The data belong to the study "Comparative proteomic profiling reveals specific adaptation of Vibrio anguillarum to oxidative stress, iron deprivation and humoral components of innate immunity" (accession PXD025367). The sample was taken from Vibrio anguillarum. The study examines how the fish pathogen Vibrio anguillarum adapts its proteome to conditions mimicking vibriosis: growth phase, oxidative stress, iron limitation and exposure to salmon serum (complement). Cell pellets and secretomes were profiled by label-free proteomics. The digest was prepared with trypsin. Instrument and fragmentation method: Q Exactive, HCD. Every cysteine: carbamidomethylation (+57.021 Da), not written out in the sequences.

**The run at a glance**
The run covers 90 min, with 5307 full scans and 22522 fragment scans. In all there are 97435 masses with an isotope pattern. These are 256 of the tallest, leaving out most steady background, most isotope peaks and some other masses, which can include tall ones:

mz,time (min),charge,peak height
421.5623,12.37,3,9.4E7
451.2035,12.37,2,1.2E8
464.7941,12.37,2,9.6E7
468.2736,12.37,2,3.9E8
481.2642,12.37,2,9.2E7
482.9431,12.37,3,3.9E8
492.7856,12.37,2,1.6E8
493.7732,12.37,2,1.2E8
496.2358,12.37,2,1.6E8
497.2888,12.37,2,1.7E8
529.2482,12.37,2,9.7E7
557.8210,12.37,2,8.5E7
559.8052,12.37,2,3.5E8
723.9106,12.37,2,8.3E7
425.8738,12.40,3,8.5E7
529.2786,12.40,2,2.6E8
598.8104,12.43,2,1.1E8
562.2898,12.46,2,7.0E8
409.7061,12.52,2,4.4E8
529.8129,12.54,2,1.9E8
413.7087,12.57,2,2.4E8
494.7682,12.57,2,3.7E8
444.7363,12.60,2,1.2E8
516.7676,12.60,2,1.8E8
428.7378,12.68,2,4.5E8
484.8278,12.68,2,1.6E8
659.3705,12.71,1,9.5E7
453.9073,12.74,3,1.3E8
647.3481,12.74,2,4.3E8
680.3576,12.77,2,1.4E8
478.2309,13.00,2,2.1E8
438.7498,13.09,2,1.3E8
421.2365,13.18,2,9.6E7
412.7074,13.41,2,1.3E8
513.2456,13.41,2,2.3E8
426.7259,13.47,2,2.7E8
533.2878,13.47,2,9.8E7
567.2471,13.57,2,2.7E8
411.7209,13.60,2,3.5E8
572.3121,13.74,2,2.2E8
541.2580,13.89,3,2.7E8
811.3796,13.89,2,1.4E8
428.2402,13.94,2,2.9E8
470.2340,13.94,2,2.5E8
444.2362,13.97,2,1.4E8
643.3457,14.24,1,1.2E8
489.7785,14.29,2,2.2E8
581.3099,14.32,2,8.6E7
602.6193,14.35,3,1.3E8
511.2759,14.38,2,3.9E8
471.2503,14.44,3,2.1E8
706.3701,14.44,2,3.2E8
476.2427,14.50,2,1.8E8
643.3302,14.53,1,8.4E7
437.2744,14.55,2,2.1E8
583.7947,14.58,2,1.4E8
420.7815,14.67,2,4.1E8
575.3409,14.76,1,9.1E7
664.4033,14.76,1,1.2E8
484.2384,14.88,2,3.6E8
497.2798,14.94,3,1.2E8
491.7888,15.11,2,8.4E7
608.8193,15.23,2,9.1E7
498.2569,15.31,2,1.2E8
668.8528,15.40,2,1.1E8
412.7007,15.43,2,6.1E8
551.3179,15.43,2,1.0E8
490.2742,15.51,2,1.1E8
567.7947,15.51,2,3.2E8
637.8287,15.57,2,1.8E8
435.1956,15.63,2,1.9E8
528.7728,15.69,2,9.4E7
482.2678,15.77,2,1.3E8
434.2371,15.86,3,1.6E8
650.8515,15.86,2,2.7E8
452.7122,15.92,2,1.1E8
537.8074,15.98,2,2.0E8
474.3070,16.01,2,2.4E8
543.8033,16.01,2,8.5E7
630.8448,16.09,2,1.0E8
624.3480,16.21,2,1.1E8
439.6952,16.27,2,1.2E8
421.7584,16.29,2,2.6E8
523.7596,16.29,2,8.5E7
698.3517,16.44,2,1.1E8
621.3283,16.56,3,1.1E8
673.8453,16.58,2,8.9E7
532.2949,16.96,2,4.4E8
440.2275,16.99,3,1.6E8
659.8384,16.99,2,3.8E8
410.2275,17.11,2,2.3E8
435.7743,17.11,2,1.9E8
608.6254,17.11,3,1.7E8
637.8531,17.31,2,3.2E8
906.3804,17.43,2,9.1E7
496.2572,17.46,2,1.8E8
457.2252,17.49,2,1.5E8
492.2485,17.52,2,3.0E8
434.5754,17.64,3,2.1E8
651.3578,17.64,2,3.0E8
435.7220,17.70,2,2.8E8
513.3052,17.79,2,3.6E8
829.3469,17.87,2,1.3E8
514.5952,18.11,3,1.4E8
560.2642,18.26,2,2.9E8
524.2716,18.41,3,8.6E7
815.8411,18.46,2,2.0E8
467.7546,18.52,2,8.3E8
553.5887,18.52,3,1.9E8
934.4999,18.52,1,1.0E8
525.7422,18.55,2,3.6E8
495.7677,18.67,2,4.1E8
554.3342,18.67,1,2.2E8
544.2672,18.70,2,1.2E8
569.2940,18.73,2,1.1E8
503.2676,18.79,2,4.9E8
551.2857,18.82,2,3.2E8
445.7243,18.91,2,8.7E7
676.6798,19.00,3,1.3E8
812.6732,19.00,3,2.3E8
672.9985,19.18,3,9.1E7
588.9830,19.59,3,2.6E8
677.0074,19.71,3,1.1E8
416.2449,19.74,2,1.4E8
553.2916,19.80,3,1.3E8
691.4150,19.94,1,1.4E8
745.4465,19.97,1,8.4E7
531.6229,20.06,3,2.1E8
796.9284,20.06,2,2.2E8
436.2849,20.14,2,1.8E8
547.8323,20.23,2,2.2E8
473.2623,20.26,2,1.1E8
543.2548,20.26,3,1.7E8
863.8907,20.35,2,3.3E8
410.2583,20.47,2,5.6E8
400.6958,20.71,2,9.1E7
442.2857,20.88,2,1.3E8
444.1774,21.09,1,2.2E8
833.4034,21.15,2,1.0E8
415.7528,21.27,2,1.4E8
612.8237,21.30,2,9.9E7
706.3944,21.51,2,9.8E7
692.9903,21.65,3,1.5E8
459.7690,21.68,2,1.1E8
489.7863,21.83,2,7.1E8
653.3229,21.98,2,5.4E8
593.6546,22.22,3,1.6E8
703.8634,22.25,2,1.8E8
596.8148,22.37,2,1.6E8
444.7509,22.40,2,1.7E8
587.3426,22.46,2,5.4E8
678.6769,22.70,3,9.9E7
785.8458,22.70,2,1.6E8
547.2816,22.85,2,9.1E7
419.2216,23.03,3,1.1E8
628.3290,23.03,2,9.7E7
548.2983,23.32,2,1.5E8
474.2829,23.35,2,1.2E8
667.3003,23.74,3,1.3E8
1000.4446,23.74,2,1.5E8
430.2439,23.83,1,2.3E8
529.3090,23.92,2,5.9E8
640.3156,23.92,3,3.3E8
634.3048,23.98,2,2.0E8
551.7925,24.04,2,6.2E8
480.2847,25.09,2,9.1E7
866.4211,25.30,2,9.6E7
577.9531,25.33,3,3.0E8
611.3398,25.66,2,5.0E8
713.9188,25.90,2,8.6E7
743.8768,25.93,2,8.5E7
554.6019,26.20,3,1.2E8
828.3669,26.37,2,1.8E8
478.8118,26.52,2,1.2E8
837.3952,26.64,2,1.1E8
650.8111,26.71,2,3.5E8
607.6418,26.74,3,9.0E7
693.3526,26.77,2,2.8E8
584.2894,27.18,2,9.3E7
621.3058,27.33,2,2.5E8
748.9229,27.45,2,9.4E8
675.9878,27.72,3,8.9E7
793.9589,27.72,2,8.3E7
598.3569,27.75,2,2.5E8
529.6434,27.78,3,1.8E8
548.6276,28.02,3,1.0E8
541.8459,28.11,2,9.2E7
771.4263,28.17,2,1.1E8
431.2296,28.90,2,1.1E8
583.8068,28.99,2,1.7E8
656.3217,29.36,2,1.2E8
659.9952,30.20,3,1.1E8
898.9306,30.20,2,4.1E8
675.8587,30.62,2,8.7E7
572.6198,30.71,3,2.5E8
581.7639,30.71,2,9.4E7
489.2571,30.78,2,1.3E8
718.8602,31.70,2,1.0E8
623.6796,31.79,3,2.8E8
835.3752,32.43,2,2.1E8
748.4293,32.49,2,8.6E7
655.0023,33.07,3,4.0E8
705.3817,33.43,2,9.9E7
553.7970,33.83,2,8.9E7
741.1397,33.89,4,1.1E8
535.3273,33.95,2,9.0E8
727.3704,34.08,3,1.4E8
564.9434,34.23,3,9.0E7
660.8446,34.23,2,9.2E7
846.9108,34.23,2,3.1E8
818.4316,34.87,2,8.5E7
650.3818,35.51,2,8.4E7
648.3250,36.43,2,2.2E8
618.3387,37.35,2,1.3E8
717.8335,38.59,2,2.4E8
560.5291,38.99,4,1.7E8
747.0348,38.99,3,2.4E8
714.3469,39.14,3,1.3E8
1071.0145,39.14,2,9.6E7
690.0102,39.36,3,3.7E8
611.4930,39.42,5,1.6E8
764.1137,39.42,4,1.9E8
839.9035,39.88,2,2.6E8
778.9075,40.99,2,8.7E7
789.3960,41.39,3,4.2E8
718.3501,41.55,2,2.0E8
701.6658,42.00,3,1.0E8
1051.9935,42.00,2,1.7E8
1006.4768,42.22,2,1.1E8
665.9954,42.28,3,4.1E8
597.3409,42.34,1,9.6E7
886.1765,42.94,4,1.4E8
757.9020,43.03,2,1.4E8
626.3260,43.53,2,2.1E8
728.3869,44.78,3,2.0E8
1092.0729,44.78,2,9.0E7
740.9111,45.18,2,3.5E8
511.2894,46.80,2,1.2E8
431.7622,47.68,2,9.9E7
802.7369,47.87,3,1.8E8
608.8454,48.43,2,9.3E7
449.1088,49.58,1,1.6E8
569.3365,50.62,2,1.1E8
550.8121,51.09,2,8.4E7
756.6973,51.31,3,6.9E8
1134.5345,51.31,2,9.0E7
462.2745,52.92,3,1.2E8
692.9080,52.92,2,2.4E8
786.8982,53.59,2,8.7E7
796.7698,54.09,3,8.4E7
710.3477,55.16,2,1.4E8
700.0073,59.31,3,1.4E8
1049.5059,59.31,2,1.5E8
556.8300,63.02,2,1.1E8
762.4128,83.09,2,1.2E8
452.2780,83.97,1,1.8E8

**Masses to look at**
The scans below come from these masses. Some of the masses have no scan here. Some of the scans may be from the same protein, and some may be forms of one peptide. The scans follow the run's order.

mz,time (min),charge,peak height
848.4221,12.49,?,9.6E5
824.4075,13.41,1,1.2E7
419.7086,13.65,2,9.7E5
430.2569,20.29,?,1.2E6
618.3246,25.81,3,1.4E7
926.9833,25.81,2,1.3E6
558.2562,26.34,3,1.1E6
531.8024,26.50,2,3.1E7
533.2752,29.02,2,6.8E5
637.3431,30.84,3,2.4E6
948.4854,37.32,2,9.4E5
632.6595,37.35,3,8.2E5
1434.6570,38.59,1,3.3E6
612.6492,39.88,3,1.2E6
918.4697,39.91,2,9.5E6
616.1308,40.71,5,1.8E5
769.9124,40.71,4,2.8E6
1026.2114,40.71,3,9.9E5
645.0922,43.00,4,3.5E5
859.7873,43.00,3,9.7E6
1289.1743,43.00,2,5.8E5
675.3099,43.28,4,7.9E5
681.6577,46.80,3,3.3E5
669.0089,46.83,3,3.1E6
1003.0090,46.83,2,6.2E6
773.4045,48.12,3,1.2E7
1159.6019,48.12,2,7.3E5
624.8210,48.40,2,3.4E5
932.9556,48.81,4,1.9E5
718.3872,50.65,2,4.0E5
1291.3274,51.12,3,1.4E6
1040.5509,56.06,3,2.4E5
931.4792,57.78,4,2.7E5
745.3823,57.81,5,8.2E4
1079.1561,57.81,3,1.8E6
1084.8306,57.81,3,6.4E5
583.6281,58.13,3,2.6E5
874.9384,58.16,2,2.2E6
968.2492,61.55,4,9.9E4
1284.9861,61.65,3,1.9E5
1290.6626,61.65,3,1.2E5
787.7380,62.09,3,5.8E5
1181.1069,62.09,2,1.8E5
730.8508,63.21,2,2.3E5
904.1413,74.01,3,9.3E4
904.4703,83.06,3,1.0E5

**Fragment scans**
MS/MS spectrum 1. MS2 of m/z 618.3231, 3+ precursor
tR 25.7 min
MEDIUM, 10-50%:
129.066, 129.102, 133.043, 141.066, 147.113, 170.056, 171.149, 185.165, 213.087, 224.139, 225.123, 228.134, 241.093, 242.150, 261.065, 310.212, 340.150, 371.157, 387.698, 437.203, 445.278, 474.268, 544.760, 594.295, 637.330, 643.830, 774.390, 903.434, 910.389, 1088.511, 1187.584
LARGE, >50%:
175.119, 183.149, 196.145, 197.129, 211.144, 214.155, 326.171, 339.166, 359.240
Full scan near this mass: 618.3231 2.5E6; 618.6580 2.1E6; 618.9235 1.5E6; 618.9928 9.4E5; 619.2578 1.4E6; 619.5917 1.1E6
Putative peptide: QLDPLVVGQEHYDIAR, 99%
What each peak is:
175.119	y1 +R
359.240	y3 +IA
474.268	y4 +D
637.330	y5 +Y
774.390	y6 +H
387.698	y6++
903.434	y7 +E
1088.511	y9 +GQ
544.760	y9++
1187.584	y10 +V
594.295	y10++
643.830	y11++ +V
242.150	b2 +QL
224.139	b2-H2O
225.123	b2-NH3
339.166	b3-H2O
340.150	b3-NH3
437.203	b4-NH3
214.155	a2
183.149	internal PL-CO
211.144	internal PL
213.087	internal DP
310.212	internal PLV
326.171	internal LDP

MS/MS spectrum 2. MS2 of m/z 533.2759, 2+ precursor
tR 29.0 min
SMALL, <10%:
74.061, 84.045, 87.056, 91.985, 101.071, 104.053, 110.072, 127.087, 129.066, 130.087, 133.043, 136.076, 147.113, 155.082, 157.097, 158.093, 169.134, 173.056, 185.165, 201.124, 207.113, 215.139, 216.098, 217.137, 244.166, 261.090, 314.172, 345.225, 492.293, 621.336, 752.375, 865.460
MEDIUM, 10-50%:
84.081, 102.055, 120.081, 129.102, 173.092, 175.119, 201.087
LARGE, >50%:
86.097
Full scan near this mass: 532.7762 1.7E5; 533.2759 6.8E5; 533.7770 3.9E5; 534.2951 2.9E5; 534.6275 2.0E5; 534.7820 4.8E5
Putative peptide: AEIMEFGLR, 99%
What each peak is:
175.119	y1 +R
345.225	y3 +GL
492.293	y4 +F
621.336	y5 +E
752.375	y6 +M
865.460	y7 +I
201.087	b2 +AE
314.172	b3 +I
158.093	y1-NH3
173.092	a2
261.090	internal ME
84.045	imm. E-H2O
86.097	imm. L/I
102.055	imm. E
104.053	imm. M
120.081	imm. F

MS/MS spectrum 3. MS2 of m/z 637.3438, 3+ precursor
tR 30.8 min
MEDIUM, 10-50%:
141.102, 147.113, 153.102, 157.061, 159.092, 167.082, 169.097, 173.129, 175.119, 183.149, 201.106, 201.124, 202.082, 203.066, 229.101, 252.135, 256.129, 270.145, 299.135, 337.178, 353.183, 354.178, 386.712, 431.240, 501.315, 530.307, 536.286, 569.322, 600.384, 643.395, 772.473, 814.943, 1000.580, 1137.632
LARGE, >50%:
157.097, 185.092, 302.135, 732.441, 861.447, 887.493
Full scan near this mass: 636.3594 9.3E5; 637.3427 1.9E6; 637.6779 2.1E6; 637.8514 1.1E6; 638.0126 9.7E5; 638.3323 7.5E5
Putative peptide: PSPATTFAHLDATVVLNR, 99%
What each peak is:
175.119	y1 +R
501.315	y4 +VLN
600.384	y5 +V
772.473	y7 +AT
887.493	y8 +D
1000.580	y9 +L
1137.632	y10 +H
569.322	y10++
814.943	y15++
185.092	b2 +PS
353.183	b4 +PA
167.082	b2-H2O
157.097	a2
252.135	internal PAT-H2O
256.129	internal SPA
270.145	internal PAT

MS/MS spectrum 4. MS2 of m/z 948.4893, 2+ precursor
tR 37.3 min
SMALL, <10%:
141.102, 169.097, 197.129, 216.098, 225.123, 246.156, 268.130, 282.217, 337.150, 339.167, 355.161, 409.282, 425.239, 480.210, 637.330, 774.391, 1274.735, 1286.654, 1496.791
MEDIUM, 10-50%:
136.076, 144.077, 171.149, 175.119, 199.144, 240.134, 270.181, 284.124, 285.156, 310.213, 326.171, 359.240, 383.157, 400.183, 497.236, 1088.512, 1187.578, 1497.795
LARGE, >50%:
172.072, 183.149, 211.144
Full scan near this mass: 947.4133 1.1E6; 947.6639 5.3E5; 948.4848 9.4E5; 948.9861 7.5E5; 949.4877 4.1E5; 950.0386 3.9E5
Compared with scan 1, the neutral mass is about 43.02 Da heavier. Shared peaks include scan 1's y1, y3, y5, y6, y9 and y10.
Putative peptide: [Carbamyl]-QLDPLVVGQEHYDIAR, 85%
What each peak is:
175.119	y1 +R
246.156	y2 +A
359.240	y3 +I
637.330	y5 +YD
774.391	y6 +H
1088.512	y9 +GQE
1187.578	y10 +V
1286.654	y11 +V
1496.791	y13 +PL
172.072	b1 +[Carbamyl]-Q
285.156	b2 +L
400.183	b3 +D
497.236	b4 +P
268.130	b2-NH3
383.157	b3-NH3
480.210	b4-NH3
144.077	a1
171.149	internal VV-CO
183.149	internal PL-CO
199.144	internal VV
211.144	internal PL
310.213	internal PLV
326.171	internal LDP
409.282	internal PLVV
425.239	internal DPLV
136.076	imm. Y
1497.795	y13 iso1

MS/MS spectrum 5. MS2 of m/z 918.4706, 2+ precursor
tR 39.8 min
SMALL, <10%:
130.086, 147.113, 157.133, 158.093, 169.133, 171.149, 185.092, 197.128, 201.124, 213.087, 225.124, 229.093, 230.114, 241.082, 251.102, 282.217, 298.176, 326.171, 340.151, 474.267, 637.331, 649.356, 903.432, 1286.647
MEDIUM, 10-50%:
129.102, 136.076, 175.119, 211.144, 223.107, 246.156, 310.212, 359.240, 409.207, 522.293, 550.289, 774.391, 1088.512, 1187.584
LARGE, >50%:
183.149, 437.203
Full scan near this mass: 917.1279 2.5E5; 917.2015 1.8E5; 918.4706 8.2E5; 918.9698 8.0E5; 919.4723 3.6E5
Relative to scan 1, this peptide measures about 17.02 Da lighter. The peaks in common include scan 1's y1, y3, y4, y5, y6, y7, y9 and y10. Moved by the same mass: scan 1's b2 to 225.124.
Putative peptide: [Gln->pyro-Glu]-QLDPLVVGQEHYDIAR, 99%
What each peak is:
175.119	y1 +R
246.156	y2 +A
359.240	y3 +I
474.267	y4 +D
637.331	y5 +Y
774.391	y6 +H
903.432	y7 +E
1088.512	y9 +GQ
1187.584	y10 +V
1286.647	y11 +V
225.124	b2 +[Gln->pyro-Glu]-QL
340.151	b3 +D
437.203	b4 +P
550.289	b5 +L
649.356	b6 +V
158.093	y1-NH3
197.128	a2
409.207	a4
522.293	a5
183.149	internal PL-CO
185.092	internal DP-CO
211.144	internal PL
213.087	internal DP
310.212	internal PLV
326.171	internal LDP
136.076	imm. Y

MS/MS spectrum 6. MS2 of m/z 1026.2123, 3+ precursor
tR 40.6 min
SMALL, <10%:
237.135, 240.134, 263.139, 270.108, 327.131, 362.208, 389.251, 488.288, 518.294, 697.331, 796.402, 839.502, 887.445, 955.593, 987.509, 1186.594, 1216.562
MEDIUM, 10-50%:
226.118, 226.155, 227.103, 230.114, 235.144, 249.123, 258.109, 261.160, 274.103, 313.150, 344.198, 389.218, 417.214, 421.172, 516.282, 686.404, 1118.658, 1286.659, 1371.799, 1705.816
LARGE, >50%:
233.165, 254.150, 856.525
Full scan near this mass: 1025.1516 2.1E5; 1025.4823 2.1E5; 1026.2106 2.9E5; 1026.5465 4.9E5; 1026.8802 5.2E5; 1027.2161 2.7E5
Putative peptide: FLTQPYHVAEVFTGDPGVYVPLKETLR, 90%
What each peak is:
389.251	y3 +TLR
518.294	y4 +E
856.525	y7 +PLK
955.593	y8 +V
1118.658	y9 +Y
1371.799	y12 +PGV
686.404	y12++
261.160	b2 +FL
362.208	b3 +T
887.445	b7
1186.594	b10 +VAE
1705.816	b15
839.502	y7-NH3
344.198	b3-H2O
233.165	a2
226.118	internal QP
230.114	internal TQ
235.144	internal VY-CO
237.135	internal HV
249.123	internal FT
254.150	internal PGV
263.139	internal VY
270.108	internal GDP
274.103	internal TGD
327.131	internal GDPG
417.214	internal PGVY
421.172	internal FTGD
516.282	internal PGVYV
697.331	internal PYHVAE

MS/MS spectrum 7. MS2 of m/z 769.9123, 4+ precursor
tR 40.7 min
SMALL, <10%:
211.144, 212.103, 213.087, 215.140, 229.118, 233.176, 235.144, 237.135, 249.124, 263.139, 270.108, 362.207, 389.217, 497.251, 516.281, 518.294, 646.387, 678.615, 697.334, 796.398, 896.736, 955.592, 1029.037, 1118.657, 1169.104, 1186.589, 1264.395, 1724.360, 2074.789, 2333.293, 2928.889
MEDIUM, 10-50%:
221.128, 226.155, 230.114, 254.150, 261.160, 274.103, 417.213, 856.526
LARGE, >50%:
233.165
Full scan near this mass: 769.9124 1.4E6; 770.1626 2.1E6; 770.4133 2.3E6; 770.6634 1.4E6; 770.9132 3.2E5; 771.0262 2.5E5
The same neutral mass as scan 6, at another charge and at about the same time. The peaks in common include that scan's b2, b3, b10, y4, y7, y8 and y9.
Putative peptide: FLTQPYHVAEVFTGDPGVYVPLKETLR, 90%
What each peak is:
518.294	y4
646.387	y5 +K
856.526	y7 +PL
955.592	y8 +V
1118.657	y9 +Y
261.160	b2 +FL
362.207	b3 +T
1186.589	b10
233.165	a2
211.144	internal PL
212.103	internal TQ-H2O
213.087	internal DP
215.140	internal LT
221.128	internal FT-CO
229.118	internal EV
230.114	internal TQ
235.144	internal VY-CO
237.135	internal HV
249.124	internal FT
254.150	internal PGV
263.139	internal VY
270.108	internal GDP
274.103	internal TGD
417.213	internal PGVY
497.251	internal PYHV
516.281	internal PGVYV
697.334	internal PYHVAE

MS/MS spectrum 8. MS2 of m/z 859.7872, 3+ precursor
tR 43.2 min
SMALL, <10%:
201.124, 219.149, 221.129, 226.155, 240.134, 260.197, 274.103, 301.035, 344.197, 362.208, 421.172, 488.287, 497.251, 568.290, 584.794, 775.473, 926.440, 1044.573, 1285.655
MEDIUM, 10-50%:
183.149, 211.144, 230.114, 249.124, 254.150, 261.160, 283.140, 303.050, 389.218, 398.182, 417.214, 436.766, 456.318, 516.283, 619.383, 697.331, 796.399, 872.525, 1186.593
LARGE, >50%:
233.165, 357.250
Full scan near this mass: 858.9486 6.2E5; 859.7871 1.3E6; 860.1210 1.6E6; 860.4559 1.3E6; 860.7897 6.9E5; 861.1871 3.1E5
Compared with scan 6, the neutral mass is about 499.28 Da lighter. Recurring here: that scan's b2, b3 and b10. Shifted by that mass, divided by the ion's charge: scan 6's y7 to 357.250 (y3 here), y8 to 456.318 (y4 here), y9 to 619.383 (y5 here), y12 to 872.525 (y8 here), y12++ to 436.766 (y8++ here).
Putative peptide: FLTQPYHVAEVFTGDPGVYVPLK, 99%
What each peak is:
260.197	y2 +LK
357.250	y3 +P
456.318	y4 +V
619.383	y5 +Y
775.473	y7 +GV
872.525	y8 +P
436.766	y8++
1044.573	y10 +GD
261.160	b2 +FL
362.208	b3 +T
1186.593	b10
1285.655	b11 +V
344.197	b3-H2O
584.794	b10-H2O++
233.165	a2
183.149	internal PL-CO
211.144	internal PL
221.129	internal FT-CO
230.114	internal TQ
249.124	internal FT
254.150	internal PGV
274.103	internal TGD
398.182	internal PYH
417.214	internal PGVY
421.172	internal FTGD
497.251	internal PYHV
516.283	internal PGVYV
568.290	internal PYHVA
697.331	internal PYHVAE

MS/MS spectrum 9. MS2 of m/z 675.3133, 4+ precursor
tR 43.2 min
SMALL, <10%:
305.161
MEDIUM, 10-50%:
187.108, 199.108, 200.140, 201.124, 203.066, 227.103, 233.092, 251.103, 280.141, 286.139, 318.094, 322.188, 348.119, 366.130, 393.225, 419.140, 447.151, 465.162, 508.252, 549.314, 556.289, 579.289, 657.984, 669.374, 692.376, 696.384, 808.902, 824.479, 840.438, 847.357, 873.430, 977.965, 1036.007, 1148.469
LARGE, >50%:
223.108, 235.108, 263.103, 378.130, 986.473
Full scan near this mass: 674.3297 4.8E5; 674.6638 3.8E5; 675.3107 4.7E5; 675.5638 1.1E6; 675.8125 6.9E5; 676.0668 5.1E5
Putative peptide: YSDFDVPEEYRGDWDKFNLFR, 99%
What each peak is:
322.188	y2 +FR
549.314	y4 +NL
696.384	y5 +F
824.479	y6 +K
808.902	y12++
873.430	y13++ +E
986.473	y15++ +PE
657.984	y15+++
1036.007	y16++ +V
251.103	b2 +YS
366.130	b3 +D
305.161	y2-NH3
977.965	y15-NH3++
233.092	b2-H2O
348.119	b3-H2O
223.108	a2
378.130	internal DFD
465.162	internal SDFD

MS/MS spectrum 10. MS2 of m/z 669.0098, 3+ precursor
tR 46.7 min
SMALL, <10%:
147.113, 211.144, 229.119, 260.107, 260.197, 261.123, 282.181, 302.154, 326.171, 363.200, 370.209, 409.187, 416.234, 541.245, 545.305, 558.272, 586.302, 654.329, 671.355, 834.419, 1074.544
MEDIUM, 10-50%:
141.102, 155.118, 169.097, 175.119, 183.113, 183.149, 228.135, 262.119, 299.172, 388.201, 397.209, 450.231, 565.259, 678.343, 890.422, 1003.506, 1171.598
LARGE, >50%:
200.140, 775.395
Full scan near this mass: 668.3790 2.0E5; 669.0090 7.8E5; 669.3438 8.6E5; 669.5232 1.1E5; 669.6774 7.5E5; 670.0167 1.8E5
Putative peptide: NIAAMGLYPAIDPLDSTSR, 99%
What each peak is:
175.119	y1 +R
363.200	y3 +TS
450.231	y4 +S
565.259	y5 +D
678.343	y6 +L
775.395	y7 +P
388.201	y7++
890.422	y8 +D
1003.506	y9 +I
1074.544	y10 +A
1171.598	y11 +P
586.302	y11++
228.135	b2 +NI
299.172	b3 +A
370.209	b4 +A
558.272	b6 +MG
671.355	b7 +L
834.419	b8 +Y
541.245	b6-NH3
654.329	b7-NH3
200.140	a2
141.102	internal PA-CO
169.097	internal PA
183.149	internal PL-CO
211.144	internal PL
229.119	internal ID
260.107	internal AMG
261.123	internal YP
282.181	internal PAI
302.154	internal MGL
326.171	internal IDP
397.209	internal PAID

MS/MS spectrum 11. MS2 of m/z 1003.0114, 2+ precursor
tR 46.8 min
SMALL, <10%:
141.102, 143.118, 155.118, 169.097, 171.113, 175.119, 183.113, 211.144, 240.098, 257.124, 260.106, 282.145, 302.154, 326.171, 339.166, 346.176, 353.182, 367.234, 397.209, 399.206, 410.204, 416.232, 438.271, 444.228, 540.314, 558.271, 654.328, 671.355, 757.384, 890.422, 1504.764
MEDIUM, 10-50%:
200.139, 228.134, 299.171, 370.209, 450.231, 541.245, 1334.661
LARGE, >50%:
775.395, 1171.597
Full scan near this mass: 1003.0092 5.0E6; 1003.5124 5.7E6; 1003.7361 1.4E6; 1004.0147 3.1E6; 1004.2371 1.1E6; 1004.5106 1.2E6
Same neutral mass as scan 10, at another charge and at about the same time. The peaks in common include scan 10's b4, b6, b7, y1, y4, y7, y8 and y11.
Putative peptide: NIAAMGLYPAIDPLDSTSR, 99%
What each peak is:
175.119	y1 +R
450.231	y4 +STS
775.395	y7 +PLD
890.422	y8 +D
1171.597	y11 +PAI
1334.661	y12 +Y
1504.764	y14 +GL
228.134	b2 +NI
299.171	b3 +A
370.209	b4 +A
558.271	b6 +MG
671.355	b7 +L
346.176	y3-NH3
757.384	y7-H2O
282.145	b3-NH3
353.182	b4-NH3
541.245	b6-NH3
654.328	b7-NH3
200.139	a2
141.102	internal PA-CO
143.118	internal GL-CO
169.097	internal PA
171.113	internal GL
211.144	internal PL
260.106	internal AMG
302.154	internal MGL
326.171	internal IDP
397.209	internal PAID

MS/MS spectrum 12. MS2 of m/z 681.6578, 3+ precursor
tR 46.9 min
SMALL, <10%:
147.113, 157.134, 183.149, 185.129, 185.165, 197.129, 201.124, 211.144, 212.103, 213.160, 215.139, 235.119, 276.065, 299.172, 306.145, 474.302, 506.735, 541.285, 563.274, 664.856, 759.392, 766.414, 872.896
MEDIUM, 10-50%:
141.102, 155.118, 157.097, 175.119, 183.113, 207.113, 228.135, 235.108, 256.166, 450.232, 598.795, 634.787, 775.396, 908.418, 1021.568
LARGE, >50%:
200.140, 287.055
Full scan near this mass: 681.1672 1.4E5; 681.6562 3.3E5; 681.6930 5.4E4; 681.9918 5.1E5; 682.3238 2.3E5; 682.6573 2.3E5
Putative peptide: NIAAMGLYPAIDPLDSTSR + a calcium ion in place of two protons (+37.947 Da) (site open), 40%
What each peak is:
175.119	y1 +R
450.232	y4 +STS
775.396	y7 +PLD
872.896	y16++
908.418	y17++ +A
228.135	b2 +NI
299.172	b3 +A
200.140	a2
256.166	internal IAA

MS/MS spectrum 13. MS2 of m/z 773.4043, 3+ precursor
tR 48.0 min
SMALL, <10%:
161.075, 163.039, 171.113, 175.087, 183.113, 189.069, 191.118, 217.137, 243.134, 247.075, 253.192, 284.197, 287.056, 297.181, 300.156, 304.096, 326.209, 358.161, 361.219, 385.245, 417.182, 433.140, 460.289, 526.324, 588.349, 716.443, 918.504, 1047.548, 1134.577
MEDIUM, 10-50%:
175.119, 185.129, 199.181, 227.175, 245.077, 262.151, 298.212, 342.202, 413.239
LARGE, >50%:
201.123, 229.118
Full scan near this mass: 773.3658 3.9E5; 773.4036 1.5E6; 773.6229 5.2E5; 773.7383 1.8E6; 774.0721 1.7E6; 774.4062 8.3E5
Putative peptide: DIIAILGMDELSESDKQVVSR, 99%
What each peak is:
175.119	y1 +R
262.151	y2 +S
361.219	y3 +V
460.289	y4 +V
588.349	y5 +Q
716.443	y6 +K
918.504	y8 +SD
1047.548	y9 +E
1134.577	y10 +S
229.118	b2 +DI
342.202	b3 +I
413.239	b4 +A
526.324	b5 +I
201.123	a2
385.245	a4
161.075	internal GM-CO
171.113	internal LG
185.129	internal IA
189.069	internal GM
199.181	internal II-CO
227.175	internal II
243.134	internal EL
245.077	internal DE
247.075	internal MD
284.197	internal ILG
298.212	internal IIA
304.096	internal GMD
358.161	internal DEL
417.182	internal LGMD
433.140	internal GMDE

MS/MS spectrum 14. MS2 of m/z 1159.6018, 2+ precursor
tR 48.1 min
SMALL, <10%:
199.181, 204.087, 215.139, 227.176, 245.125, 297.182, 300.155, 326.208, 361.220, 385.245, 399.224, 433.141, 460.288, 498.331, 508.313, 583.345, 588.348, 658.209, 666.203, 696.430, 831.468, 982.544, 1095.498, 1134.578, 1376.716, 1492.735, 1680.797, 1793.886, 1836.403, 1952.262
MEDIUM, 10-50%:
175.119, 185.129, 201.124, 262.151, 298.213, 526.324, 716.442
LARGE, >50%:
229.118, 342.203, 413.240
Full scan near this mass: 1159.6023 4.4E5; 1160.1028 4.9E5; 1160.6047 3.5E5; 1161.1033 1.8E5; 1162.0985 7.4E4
The same neutral mass as scan 13, at another charge and at about the same time. Shared peaks include scan 13's b5, y1, y2, y3, y4, y5, y6 and y10.
Putative peptide: DIIAILGMDELSESDKQVVSR, 99%
What each peak is:
175.119	y1 +R
262.151	y2 +S
361.220	y3 +V
460.288	y4 +V
588.348	y5 +Q
716.442	y6 +K
831.468	y7 +D
1134.578	y10 +SES
229.118	b2 +DI
342.203	b3 +I
413.240	b4 +A
526.324	b5 +I
696.430	b7 +LG
245.125	y2-NH3
508.313	b5-H2O
201.124	a2
385.245	a4
498.331	a5
185.129	internal IA
199.181	internal II-CO
227.176	internal II
298.213	internal IIA
433.141	internal GMDE

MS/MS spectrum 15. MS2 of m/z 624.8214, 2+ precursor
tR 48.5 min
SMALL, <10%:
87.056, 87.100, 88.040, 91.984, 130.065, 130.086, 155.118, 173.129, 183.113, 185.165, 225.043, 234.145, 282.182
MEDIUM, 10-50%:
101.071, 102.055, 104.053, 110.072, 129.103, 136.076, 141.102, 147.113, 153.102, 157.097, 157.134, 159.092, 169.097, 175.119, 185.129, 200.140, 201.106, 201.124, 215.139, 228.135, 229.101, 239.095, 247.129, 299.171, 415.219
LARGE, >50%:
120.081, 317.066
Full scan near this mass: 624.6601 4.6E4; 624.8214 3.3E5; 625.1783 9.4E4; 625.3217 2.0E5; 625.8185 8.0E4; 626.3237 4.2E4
Putative peptide: NIAAMGLYPAID, 45%
What each peak is:
247.129	y2 +ID
415.219	y4 +PA
228.135	b2 +NI
299.171	b3 +A
87.056	a1
200.140	a2
282.182	internal PAI
88.040	imm. D
104.053	imm. M
136.076	imm. Y

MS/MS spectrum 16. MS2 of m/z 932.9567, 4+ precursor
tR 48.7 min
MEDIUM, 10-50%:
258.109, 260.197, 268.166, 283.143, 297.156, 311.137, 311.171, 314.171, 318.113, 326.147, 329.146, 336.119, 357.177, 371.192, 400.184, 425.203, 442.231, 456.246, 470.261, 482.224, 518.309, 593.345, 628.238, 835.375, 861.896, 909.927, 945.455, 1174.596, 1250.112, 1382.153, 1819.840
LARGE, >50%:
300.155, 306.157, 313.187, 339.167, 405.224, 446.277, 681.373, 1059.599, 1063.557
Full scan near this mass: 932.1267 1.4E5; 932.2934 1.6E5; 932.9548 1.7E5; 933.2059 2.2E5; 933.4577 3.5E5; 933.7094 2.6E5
Putative peptide: AQIEAGVLDAMMPAHVIYPHYDDQPASGSAFWLK, 90%
What each peak is:
260.197	y2 +LK
446.277	y3 +W
593.345	y4 +F
1063.557	y10
909.927	y16++
1250.112	y22++
313.187	b3 +AQI
442.231	b4 +E
1382.153	b25++
945.455	b26+++ +A
1174.596	y11-NH3
425.203	b4-NH3
258.109	internal EAG
297.156	internal QPA
300.155	internal LDA
306.157	internal PAH
314.171	internal IEA
318.113	internal DAM
357.177	internal EAGV
371.192	internal QIE
400.184	internal PASGS
405.224	internal PAHV
518.309	internal PAHVI
628.238	internal PHYDD
681.373	internal PAHVIY

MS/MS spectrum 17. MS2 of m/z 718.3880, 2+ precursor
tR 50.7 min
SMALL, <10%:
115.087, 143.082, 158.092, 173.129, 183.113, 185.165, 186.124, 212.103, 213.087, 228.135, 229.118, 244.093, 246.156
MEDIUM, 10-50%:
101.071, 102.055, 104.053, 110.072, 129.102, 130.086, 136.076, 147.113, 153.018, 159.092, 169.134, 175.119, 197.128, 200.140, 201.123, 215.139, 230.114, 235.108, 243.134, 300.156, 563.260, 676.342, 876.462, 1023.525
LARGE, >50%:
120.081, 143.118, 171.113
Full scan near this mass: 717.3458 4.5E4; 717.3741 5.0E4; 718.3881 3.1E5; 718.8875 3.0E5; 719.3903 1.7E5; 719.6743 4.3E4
Putative peptide: AVELFSLLMQER, 99%
What each peak is:
175.119	y1 +R
563.260	y4 +MQE
676.342	y5 +L
876.462	y7 +SL
1023.525	y8 +F
171.113	b2 +AV
300.156	b3 +E
158.092	y1-NH3
143.118	a2
173.129	internal SL-CO
183.113	internal SL-H2O
201.123	internal SL
215.139	internal EL-CO
229.118	internal VE
235.108	internal FS
243.134	internal EL
101.071	imm. Q
102.055	imm. E
104.053	imm. M
120.081	imm. F

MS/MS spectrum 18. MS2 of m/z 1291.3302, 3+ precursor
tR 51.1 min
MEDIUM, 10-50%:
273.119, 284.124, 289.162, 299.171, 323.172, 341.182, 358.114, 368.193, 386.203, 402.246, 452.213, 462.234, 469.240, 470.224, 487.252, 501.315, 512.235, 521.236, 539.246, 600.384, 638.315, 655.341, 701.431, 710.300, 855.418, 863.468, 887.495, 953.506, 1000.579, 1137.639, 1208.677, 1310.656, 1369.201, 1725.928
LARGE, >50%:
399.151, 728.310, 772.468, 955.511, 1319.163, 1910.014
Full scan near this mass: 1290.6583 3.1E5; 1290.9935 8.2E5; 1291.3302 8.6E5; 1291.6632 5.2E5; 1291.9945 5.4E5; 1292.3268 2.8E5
Putative peptide: QGSITSVQAVYVPADDLTDPSPATTFAHLDATVVLNR picked at isotope +2, 90%
What each peak is:
289.162	y2 +NR
402.246	y3 +L
501.315	y4 +V
600.384	y5 +V
701.431	y6 +T
772.468	y7 +A
887.495	y8 +D
1000.579	y9 +L
1137.639	y10 +H
1208.677	y11 +A
1725.928	y16
863.468	y16++
1910.014	y18 +PS
955.511	y18++
1319.163	y25++
273.119	b3 +QGS
386.203	b4 +I
487.252	b5 +T
1310.656	y25-NH3++
368.193	b4-H2O
469.240	b5-H2O
470.224	b5-NH3
655.341	b7-H2O
855.418	b9-NH3
953.506	b10-H2O
284.124	internal PAD
299.171	internal VQA
399.151	internal PADD
462.234	internal QAVY
512.235	internal PADDL

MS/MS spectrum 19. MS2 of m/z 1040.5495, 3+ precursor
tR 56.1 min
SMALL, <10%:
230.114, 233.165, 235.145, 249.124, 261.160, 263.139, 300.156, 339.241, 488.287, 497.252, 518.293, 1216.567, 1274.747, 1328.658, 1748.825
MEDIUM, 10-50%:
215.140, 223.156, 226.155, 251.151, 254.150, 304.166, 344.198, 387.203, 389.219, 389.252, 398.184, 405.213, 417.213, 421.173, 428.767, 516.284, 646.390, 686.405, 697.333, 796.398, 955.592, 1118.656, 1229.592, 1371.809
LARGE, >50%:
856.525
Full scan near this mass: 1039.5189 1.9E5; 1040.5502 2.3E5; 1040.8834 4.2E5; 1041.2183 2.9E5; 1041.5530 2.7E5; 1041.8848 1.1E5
Putative peptide: [Carbamyl]-FLTQPYHVAEVFTGDPGVYVPLKETLR, 35%
What each peak is:
389.252	y3 +TLR
518.293	y4 +E
646.390	y5 +K
856.525	y7 +PL
428.767	y7++
955.592	y8 +V
1118.656	y9 +Y
1274.747	y11 +GV
1371.809	y12 +P
686.405	y12++
304.166	b2 +[Carbamyl]-FL
405.213	b3 +T
1229.592	b10
1328.658	b11 +V
1748.825	b15
387.203	b3-H2O
215.140	internal LT
230.114	internal TQ
235.145	internal VY-CO
249.124	internal FT
254.150	internal PGV
263.139	internal VY
300.156	internal VAE
339.241	internal PLK
398.184	internal PYH
417.213	internal PGVY
421.173	internal FTGD
497.252	internal PYHV
516.284	internal PGVYV
697.333	internal PYHVAE

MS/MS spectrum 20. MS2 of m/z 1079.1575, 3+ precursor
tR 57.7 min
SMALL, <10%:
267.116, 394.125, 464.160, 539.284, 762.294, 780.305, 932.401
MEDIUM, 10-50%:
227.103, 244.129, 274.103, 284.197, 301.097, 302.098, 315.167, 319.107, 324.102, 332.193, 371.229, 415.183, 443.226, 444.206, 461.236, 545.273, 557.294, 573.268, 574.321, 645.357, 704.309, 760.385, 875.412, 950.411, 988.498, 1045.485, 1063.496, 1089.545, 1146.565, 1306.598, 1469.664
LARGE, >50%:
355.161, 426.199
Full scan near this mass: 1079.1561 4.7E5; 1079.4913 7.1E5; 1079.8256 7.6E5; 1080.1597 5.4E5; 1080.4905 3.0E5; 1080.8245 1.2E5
Putative peptide: GLLSGEYDDIPEQAFMYCGTIDDAIENAK, 99%
What each peak is:
332.193	y3 +NAK
461.236	y4 +E
574.321	y5 +I
645.357	y6 +A
760.385	y7 +D
875.412	y8 +D
988.498	y9 +I
1089.545	y10 +T
545.273	y10++
1146.565	y11 +G
1306.598	y12 +C
1469.664	y13 +Y
284.197	b3 +GLL
371.229	b4 +S
557.294	b6 +GE
950.411	b9 +YDD
1063.496	b10 +I
315.167	y3-NH3
443.226	y4-H2O
444.206	y4-NH3
539.284	b6-H2O
932.401	b9-H2O
1045.485	b10-H2O
227.103	internal PE
274.103	internal SGE
301.097	internal CGT-H2O
302.098	internal DDA
319.107	internal CGT
324.102	internal YC
355.161	internal PEQ
394.125	internal YDD
415.183	internal IDDA
426.199	internal PEQA
573.268	internal PEQAF
704.309	internal PEQAFM

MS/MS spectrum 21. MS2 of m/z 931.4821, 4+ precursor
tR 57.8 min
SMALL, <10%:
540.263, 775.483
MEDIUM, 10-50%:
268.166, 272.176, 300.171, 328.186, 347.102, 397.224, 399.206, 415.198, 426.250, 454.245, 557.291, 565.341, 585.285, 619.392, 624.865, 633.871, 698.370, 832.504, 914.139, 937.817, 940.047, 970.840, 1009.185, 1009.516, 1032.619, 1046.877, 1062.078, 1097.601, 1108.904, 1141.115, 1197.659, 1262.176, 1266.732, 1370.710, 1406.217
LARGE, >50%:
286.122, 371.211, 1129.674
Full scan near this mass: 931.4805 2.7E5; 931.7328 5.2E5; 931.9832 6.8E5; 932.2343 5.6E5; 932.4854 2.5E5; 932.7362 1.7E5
Putative peptide: MGPLWLDVAGCELSAEDKEILEHPTVGGVILFAR, 99%
What each peak is:
619.392	y5
775.483	y7 +GV
832.504	y8 +G
1032.619	y10 +TV
1129.674	y11 +P
565.341	y11++
1266.732	y12 +H
633.871	y12++
940.047	y17++
1062.078	y19++ +ED
1097.601	y20++ +A
1141.115	y21++ +S
1197.659	y22++ +L
1262.176	y23++ +E
1370.710	y25++ +GC
914.139	y25+++
1406.217	y26++ +A
937.817	y26+++
970.840	y27+++ +V
1009.185	y28+++ +D
1046.877	y29+++ +L
1108.904	y30+++ +W
286.122	b3 +MGP
399.206	b4 +L
585.285	b5 +W
698.370	b6 +L
624.865	y12-H2O++
371.211	a4
557.291	a5
268.166	internal GPL
272.176	internal LW-CO
300.171	internal LW
328.186	internal LDV
347.102	internal GCE
397.224	internal PLW
415.198	internal WLD
454.245	internal GPLW
1009.516	y28+++ iso1

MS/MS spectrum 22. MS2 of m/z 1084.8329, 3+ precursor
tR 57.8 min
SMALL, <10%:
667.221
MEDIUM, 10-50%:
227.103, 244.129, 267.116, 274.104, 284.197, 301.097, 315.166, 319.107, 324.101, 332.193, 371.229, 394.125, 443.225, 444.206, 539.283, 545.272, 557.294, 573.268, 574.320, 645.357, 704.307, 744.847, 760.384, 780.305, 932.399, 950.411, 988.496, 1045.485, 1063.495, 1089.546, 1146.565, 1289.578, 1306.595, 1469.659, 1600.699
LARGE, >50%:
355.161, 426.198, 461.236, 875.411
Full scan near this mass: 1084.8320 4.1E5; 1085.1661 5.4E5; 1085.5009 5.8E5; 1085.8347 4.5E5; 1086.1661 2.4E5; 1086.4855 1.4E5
Putative peptide: GLLSGEYDDIPEQAFM[Oxidation]YCGTIDDAIENAK picked at isotope +1, 90%
What each peak is:
332.193	y3 +NAK
461.236	y4 +E
574.320	y5 +I
645.357	y6 +A
760.384	y7 +D
875.411	y8 +D
988.496	y9 +I
1089.546	y10 +T
545.272	y10++
1146.565	y11 +G
1306.595	y12 +C
1469.659	y13 +Y
284.197	b3 +GLL
371.229	b4 +S
557.294	b6 +GE
950.411	b9 +YDD
1063.495	b10 +I
315.166	y3-NH3
443.225	y4-H2O
444.206	y4-NH3
539.283	b6-H2O
932.399	b9-H2O
1045.485	b10-H2O
227.103	internal PE
274.104	internal SGE
301.097	internal CGT-H2O
319.107	internal CGT
324.101	internal YC
355.161	internal PEQ
394.125	internal YDD
426.198	internal PEQA
573.268	internal PEQAF

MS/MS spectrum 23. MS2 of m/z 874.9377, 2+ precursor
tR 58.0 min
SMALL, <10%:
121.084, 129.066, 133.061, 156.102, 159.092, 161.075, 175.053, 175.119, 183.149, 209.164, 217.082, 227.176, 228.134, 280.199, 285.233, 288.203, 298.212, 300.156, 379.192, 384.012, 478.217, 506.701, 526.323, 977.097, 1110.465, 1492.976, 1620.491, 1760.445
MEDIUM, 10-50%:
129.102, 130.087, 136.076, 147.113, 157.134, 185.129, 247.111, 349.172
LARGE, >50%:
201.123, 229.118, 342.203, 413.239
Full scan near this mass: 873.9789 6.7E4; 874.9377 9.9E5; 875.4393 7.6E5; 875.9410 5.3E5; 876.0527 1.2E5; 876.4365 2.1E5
Compared with scan 14, this peptide measures about 569.33 Da lighter. The peaks in common include scan 14's b2, b3, b4 and b5. Moved by the same mass: that scan's y6 to 147.113 (y1 here).
Putative peptide: DIIAILGMDELSESDK, 99%
What each peak is:
147.113	y1 +K
349.172	y3 +SD
478.217	y4 +E
1110.465	y10
229.118	b2 +DI
342.203	b3 +I
413.239	b4 +A
526.323	b5 +I
129.102	y1-H2O
130.087	y1-NH3
201.123	a2
157.134	internal IA-CO
185.129	internal IA
217.082	internal SE
227.176	internal II
298.212	internal IIA

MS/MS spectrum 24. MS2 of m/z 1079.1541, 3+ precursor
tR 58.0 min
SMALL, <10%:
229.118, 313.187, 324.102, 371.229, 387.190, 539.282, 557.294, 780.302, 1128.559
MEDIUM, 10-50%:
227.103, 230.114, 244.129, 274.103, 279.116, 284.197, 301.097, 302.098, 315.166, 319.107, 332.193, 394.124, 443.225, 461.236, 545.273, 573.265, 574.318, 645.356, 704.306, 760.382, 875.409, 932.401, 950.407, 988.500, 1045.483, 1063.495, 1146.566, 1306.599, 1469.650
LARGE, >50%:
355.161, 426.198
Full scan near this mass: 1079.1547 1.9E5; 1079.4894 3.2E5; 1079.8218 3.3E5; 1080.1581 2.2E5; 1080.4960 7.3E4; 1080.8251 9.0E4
Same precursor as scan 20 and at about the same time. The peaks in common include that scan's y6, y7, y8, y9, y10++, y11, y12 and y13.
Putative peptide: GLLSGEYDDIPEQAFMYCGTIDDAIENAK, 99%
What each peak is:
332.193	y3 +NAK
461.236	y4 +E
574.318	y5 +I
645.356	y6 +A
760.382	y7 +D
875.409	y8 +D
988.500	y9 +I
545.273	y10++ +T
1146.566	y11 +G
1306.599	y12 +C
1469.650	y13 +Y
284.197	b3 +GLL
371.229	b4 +S
557.294	b6 +GE
950.407	b9 +YDD
1063.495	b10 +I
315.166	y3-NH3
443.225	y4-H2O
1128.559	y11-H2O
539.282	b6-H2O
932.401	b9-H2O
1045.483	b10-H2O
227.103	internal PE
229.118	internal DI
274.103	internal SGE
279.116	internal FM
301.097	internal CGT-H2O
302.098	internal DDA
319.107	internal CGT
324.102	internal YC
355.161	internal PEQ
387.190	internal LSGE
394.124	internal YDD
426.198	internal PEQA
573.265	internal PEQAF
704.306	internal PEQAFM

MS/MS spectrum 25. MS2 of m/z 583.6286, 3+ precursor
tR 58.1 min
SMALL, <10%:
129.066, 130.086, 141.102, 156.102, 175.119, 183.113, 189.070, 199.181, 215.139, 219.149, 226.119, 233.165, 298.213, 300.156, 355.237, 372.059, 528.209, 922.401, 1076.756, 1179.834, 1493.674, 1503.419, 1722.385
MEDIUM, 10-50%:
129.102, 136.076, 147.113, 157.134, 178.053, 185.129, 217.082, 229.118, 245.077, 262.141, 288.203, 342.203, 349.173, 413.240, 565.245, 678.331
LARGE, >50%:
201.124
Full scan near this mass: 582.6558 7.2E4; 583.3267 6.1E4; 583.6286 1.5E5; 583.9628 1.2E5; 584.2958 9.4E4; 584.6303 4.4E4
Same neutral mass as scan 23, at another charge and at about the same time. Shared peaks include scan 23's b2, b3, b4, y1 and y3.
Putative peptide: DIIAILGMDELSESDK, 99%
What each peak is:
147.113	y1 +K
262.141	y2 +D
349.173	y3 +S
565.245	y5 +SE
678.331	y6 +L
922.401	y8 +DE
229.118	b2 +DI
342.203	b3 +I
413.240	b4 +A
129.102	y1-H2O
130.086	y1-NH3
201.124	a2
157.134	internal IA-CO
185.129	internal IA
189.070	internal GM
217.082	internal SE
245.077	internal DE
298.213	internal IIA
355.237	internal AILG

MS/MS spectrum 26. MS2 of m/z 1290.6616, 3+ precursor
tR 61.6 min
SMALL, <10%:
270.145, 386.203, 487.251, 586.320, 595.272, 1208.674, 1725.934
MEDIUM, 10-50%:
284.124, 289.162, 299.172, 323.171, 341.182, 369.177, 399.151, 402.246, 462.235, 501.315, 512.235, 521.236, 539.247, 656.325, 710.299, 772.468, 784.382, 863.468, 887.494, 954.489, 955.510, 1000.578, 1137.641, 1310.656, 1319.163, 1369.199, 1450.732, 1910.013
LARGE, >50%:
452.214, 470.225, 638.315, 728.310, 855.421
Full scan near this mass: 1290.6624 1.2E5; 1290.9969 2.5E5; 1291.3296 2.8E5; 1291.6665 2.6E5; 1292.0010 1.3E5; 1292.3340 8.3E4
Compared with scan 3, this peptide measures about 1959.95 Da heavier. The peaks in common include scan 3's y4, y7, y8, y9 and y10.
Putative peptide: QGSITSVQAVYVPADDLTDPSPATTFAHLDATVVLNR, 90%
What each peak is:
289.162	y2 +NR
402.246	y3 +L
501.315	y4 +V
772.468	y7 +ATV
887.494	y8 +D
1000.578	y9 +L
1137.641	y10 +H
1208.674	y11 +A
1725.934	y16
863.468	y16++
1910.013	y18 +PS
955.510	y18++
1319.163	y25++
386.203	b4
487.251	b5 +T
1310.656	y25-NH3++
369.177	b4-NH3
470.225	b5-NH3
656.325	b7-NH3
784.382	b8-NH3
855.421	b9-NH3
954.489	b10-NH3
270.145	internal PAT
284.124	internal PAD
299.172	internal VQA
399.151	internal PADD
462.235	internal QAVY
512.235	internal PADDL

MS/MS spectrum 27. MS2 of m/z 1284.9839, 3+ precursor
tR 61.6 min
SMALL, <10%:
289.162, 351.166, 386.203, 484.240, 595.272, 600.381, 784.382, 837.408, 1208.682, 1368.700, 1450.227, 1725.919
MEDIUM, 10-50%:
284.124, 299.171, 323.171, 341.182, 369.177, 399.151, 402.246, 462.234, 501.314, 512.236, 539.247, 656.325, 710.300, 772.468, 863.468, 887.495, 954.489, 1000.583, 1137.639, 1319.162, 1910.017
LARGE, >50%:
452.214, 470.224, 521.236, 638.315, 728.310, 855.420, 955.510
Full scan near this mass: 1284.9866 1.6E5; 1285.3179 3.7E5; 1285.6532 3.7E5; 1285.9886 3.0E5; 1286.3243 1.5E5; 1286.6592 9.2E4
Against scan 26, the neutral mass is about 17.03 Da lighter. The peaks in common include that scan's y9, y10, y11, y16, y16++, y18, y18++ and y25++. Shifted by that mass: that scan's b4 to 369.177, b5 to 470.224.
Putative peptide: [Gln->pyro-Glu]-QGSITSVQAVYVPADDLTDPSPATTFAHLDATVVLNR, 99%
What each peak is:
289.162	y2 +NR
402.246	y3 +L
501.314	y4 +V
600.381	y5 +V
772.468	y7 +AT
887.495	y8 +D
1000.583	y9 +L
1137.639	y10 +H
1208.682	y11 +A
1725.919	y16
863.468	y16++
1910.017	y18 +PS
955.510	y18++
1319.162	y25++
1368.700	y26++ +V
1450.227	y27++ +Y
369.177	b4
470.224	b5 +T
656.325	b7 +SV
784.382	b8 +Q
855.420	b9 +A
954.489	b10 +V
351.166	b4-H2O
452.214	b5-H2O
539.247	b6-H2O
638.315	b7-H2O
837.408	b9-H2O
341.182	a4
284.124	internal PAD
299.171	internal VQA
386.203	internal SVQA
399.151	internal PADD
462.234	internal QAVY
512.236	internal PADDL

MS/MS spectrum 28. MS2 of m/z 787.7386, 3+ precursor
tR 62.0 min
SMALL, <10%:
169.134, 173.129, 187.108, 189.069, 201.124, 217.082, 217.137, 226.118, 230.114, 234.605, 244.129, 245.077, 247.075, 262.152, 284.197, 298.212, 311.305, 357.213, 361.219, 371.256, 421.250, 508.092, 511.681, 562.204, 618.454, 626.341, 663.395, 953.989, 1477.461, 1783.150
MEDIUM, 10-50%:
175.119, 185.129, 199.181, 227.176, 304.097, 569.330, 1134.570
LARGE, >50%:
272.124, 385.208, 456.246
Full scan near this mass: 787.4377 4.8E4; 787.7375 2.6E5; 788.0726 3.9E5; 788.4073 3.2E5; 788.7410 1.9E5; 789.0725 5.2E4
Putative peptide: [Carbamyl]-DIIAILGMDELSESDKQVVSR, 40%
What each peak is:
175.119	y1 +R
262.152	y2 +S
361.219	y3 +V
1134.570	y10
272.124	b2 +[Carbamyl]-DI
385.208	b3 +I
456.246	b4 +A
569.330	b5 +I
244.129	a2
357.213	a3
173.129	internal LS-CO
185.129	internal IA
187.108	internal VS
189.069	internal GM
199.181	internal II-CO
201.124	internal LS
217.082	internal SE
227.176	internal II
245.077	internal DE
247.075	internal MD
284.197	internal ILG
298.212	internal IIA
304.097	internal GMD

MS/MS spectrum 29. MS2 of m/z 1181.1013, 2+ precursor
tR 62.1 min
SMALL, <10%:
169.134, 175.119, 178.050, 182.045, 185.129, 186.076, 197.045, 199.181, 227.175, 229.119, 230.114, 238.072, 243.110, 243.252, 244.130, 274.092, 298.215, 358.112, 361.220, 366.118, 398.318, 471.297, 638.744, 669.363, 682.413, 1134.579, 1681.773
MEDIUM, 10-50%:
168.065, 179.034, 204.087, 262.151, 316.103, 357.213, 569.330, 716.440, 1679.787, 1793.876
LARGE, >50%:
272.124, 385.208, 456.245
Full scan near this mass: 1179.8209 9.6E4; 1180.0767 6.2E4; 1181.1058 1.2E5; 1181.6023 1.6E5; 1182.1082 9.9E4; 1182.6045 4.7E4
Compared with scan 13, this peptide measures about 43.00 Da heavier. The peaks in common include that scan's y1, y2, y3, y6 and y10. Moved by the same mass: scan 13's b3 to 385.208, b4 to 456.245, b5 to 569.330.
Putative peptide: [Carbamyl]-DIIAILGMDELSESDKQVVSR, 90%
What each peak is:
175.119	y1 +R
262.151	y2 +S
361.220	y3 +V
716.440	y6 +KQV
1134.579	y10
1679.787	y15
272.124	b2 +[Carbamyl]-DI
385.208	b3 +I
456.245	b4 +A
569.330	b5 +I
682.413	b6 +L
244.130	a2
357.213	a3
185.129	internal IA
199.181	internal II-CO
227.175	internal II
298.215	internal IIA

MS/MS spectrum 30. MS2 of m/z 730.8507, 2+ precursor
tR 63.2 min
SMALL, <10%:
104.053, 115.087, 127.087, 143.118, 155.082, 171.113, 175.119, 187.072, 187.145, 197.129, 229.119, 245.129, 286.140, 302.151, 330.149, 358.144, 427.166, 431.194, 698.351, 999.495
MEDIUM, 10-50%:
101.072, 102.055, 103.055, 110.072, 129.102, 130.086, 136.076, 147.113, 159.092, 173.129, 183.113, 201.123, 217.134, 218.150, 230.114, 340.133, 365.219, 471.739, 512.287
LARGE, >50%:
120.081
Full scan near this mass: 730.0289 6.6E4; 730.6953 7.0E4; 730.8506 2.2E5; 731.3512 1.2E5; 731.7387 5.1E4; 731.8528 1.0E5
Putative peptide: CTISGPFGEFFAK, 99%
What each peak is:
147.113	y1 +K
218.150	y2 +A
365.219	y3 +F
512.287	y4 +F
698.351	y6 +GE
471.739	y8++ +PF
999.495	y9 +G
129.102	y1-H2O
130.086	y1-NH3
201.123	y2-NH3
127.087	internal GP-CO
155.082	internal GP
187.072	internal GE
217.134	internal PF-CO
245.129	internal PF
302.151	internal GPF
431.194	internal PFGE
102.055	imm. E
120.081	imm. F

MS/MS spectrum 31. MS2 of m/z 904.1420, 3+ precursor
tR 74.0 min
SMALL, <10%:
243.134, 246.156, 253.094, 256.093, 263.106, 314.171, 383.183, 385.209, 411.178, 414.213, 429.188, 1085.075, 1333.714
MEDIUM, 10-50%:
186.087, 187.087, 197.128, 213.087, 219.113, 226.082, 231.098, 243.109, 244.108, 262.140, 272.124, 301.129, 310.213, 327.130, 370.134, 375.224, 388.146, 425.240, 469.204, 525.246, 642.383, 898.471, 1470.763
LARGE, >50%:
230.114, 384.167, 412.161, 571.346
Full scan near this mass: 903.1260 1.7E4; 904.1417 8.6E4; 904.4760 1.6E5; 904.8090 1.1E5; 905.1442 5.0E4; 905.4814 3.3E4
Putative peptide: QGGWLMAAELIAHDIDLSFAPVLDK, 90%
What each peak is:
262.140	y2 +DK
375.224	y3 +L
571.346	y5 +PV
642.383	y6 +A
1085.075	y20++
186.087	b2 +QG
243.109	b3 +G
429.188	b4 +W
226.082	b3-NH3
411.178	b4-H2O
412.161	b4-NH3
525.246	b5-NH3
197.128	internal PV
219.113	internal FA
243.134	internal EL
244.108	internal GW
253.094	internal HD
272.124	internal AAE
301.129	internal GGW
310.213	internal PVL
314.171	internal AEL
385.209	internal AAEL
414.213	internal GGWL
425.240	internal PVLD

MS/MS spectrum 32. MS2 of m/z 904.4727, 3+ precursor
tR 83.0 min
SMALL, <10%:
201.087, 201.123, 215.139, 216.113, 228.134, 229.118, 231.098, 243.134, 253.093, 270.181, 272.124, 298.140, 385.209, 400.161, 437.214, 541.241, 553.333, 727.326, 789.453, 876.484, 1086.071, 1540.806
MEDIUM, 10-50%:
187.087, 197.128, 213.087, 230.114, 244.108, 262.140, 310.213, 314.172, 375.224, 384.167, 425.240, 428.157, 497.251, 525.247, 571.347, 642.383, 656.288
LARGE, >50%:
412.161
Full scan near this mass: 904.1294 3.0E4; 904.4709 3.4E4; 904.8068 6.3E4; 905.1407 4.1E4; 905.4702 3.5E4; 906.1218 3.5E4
Putative peptide: QGGWLMAAELIAHDIDLSFAPVLDK picked at isotope +1, 85%
What each peak is:
262.140	y2 +DK
375.224	y3 +L
571.347	y5 +PV
642.383	y6 +A
789.453	y7 +F
876.484	y8 +S
1540.806	y14
553.333	y5-H2O
412.161	b4-NH3
525.247	b5-NH3
656.288	b6-NH3
727.326	b7-NH3
197.128	internal PV
201.087	internal AE
201.123	internal LS
215.139	internal EL-CO
216.113	internal GW-CO
229.118	internal DI
243.134	internal EL
244.108	internal GW
253.093	internal HD
272.124	internal AAE
310.213	internal PVL
314.172	internal AEL
385.209	internal AAEL
425.240	internal PVLD
437.214	internal IAHD

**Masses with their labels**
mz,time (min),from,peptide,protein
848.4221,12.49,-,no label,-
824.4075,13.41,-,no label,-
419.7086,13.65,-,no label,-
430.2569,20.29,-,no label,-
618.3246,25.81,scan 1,QLDPLVVGQEHYDIAR,atpD
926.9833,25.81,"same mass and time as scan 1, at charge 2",QLDPLVVGQEHYDIAR,atpD
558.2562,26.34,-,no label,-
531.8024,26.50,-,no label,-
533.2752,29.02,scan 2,AEIMEFGLR,nrdA
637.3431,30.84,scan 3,PSPATTFAHLDATVVLNR,atpD
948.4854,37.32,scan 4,[Carbamyl]-QLDPLVVGQEHYDIAR,atpD
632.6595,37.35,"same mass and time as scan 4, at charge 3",[Carbamyl]-QLDPLVVGQEHYDIAR,atpD
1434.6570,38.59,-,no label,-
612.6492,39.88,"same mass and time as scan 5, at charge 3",[Gln->pyro-Glu]-QLDPLVVGQEHYDIAR,atpD
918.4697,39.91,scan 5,[Gln->pyro-Glu]-QLDPLVVGQEHYDIAR,atpD
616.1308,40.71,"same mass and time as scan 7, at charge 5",FLTQPYHVAEVFTGDPGVYVPLKETLR,atpD
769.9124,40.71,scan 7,FLTQPYHVAEVFTGDPGVYVPLKETLR,atpD
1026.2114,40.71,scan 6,FLTQPYHVAEVFTGDPGVYVPLKETLR,atpD
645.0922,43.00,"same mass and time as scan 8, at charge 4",FLTQPYHVAEVFTGDPGVYVPLK,atpD
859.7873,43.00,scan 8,FLTQPYHVAEVFTGDPGVYVPLK,atpD
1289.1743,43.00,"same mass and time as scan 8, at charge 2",FLTQPYHVAEVFTGDPGVYVPLK,atpD
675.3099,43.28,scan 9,YSDFDVPEEYRGDWDKFNLFR,nqrF
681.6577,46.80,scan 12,NIAAMGLYPAIDPLDSTSR with a calcium ion in place of two protons (+37.947 Da) (unlocalised) (only a guess),"atpD, if the peptide is right"
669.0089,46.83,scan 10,NIAAMGLYPAIDPLDSTSR,atpD
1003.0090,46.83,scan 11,NIAAMGLYPAIDPLDSTSR,atpD
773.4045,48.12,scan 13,DIIAILGMDELSESDKQVVSR,atpD
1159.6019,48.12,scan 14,DIIAILGMDELSESDKQVVSR,atpD
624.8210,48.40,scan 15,NIAAMGLYPAID (only a guess),"atpD, if the peptide is right"
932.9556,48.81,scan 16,AQIEAGVLDAMMPAHVIYPHYDDQPASGSAFWLK,nagZ
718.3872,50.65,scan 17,AVELFSLLMQER,nrdA
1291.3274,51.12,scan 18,QGSITSVQAVYVPADDLTDPSPATTFAHLDATVVLNR picked at isotope +2,atpD
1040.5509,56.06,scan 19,[Carbamyl]-FLTQPYHVAEVFTGDPGVYVPLKETLR (only a guess),"atpD, if the peptide is right"
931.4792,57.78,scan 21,MGPLWLDVAGCELSAEDKEILEHPTVGGVILFAR,nagZ
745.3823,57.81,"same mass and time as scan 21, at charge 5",MGPLWLDVAGCELSAEDKEILEHPTVGGVILFAR,nagZ
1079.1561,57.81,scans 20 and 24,GLLSGEYDDIPEQAFMYCGTIDDAIENAK,atpD
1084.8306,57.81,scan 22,GLLSGEYDDIPEQAFM[Oxidation]YCGTIDDAIENAK picked at isotope +1,atpD
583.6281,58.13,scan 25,DIIAILGMDELSESDK,atpD
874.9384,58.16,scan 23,DIIAILGMDELSESDK,atpD
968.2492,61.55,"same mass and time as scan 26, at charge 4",QGSITSVQAVYVPADDLTDPSPATTFAHLDATVVLNR,atpD
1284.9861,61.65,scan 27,[Gln->pyro-Glu]-QGSITSVQAVYVPADDLTDPSPATTFAHLDATVVLNR,atpD
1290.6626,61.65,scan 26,QGSITSVQAVYVPADDLTDPSPATTFAHLDATVVLNR,atpD
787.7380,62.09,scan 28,[Carbamyl]-DIIAILGMDELSESDKQVVSR (only a guess),"atpD, if the peptide is right"
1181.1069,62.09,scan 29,[Carbamyl]-DIIAILGMDELSESDKQVVSR,atpD
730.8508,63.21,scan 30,CTISGPFGEFFAK,nqrF
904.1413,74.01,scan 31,QGGWLMAAELIAHDIDLSFAPVLDK,nagZ
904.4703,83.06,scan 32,QGGWLMAAELIAHDIDLSFAPVLDK picked at isotope +1,nagZ

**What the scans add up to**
- Scans 1, 3, 4, 5, 6, 7, 8, 10, 11, 13, 14, 18, 20, 22, 23, 24, 25, 26, 27 and 29: 9 peptides of ATP synthase subunit beta (atpD, A0A191W7F8). These scans cover residues 295-366, 380-400, 407-433 and 437-465 of its 467 residues. Scans 12, 15, 19 and 28 may belong here too.
- Scans 2 and 17: 2 peptides of Ribonucleoside-diphosphate reductase (nrdA, A0ABD4QP43). These scans cover residues 395-406 and 604-612 of its 760 residues.
- Scans 9 and 30: 2 peptides of Na(+)-translocating NADH-quinone reductase subunit F (nqrF, Q75R59). These scans cover residues 178-198 and 257-269 of its 407 residues.
- Scans 16, 21, 31 and 32: 3 peptides of Beta-hexosaminidase (nagZ, A0AAW4BDI4). These scans cover residues 1-34, 96-120 and 194-227 of its 328 residues.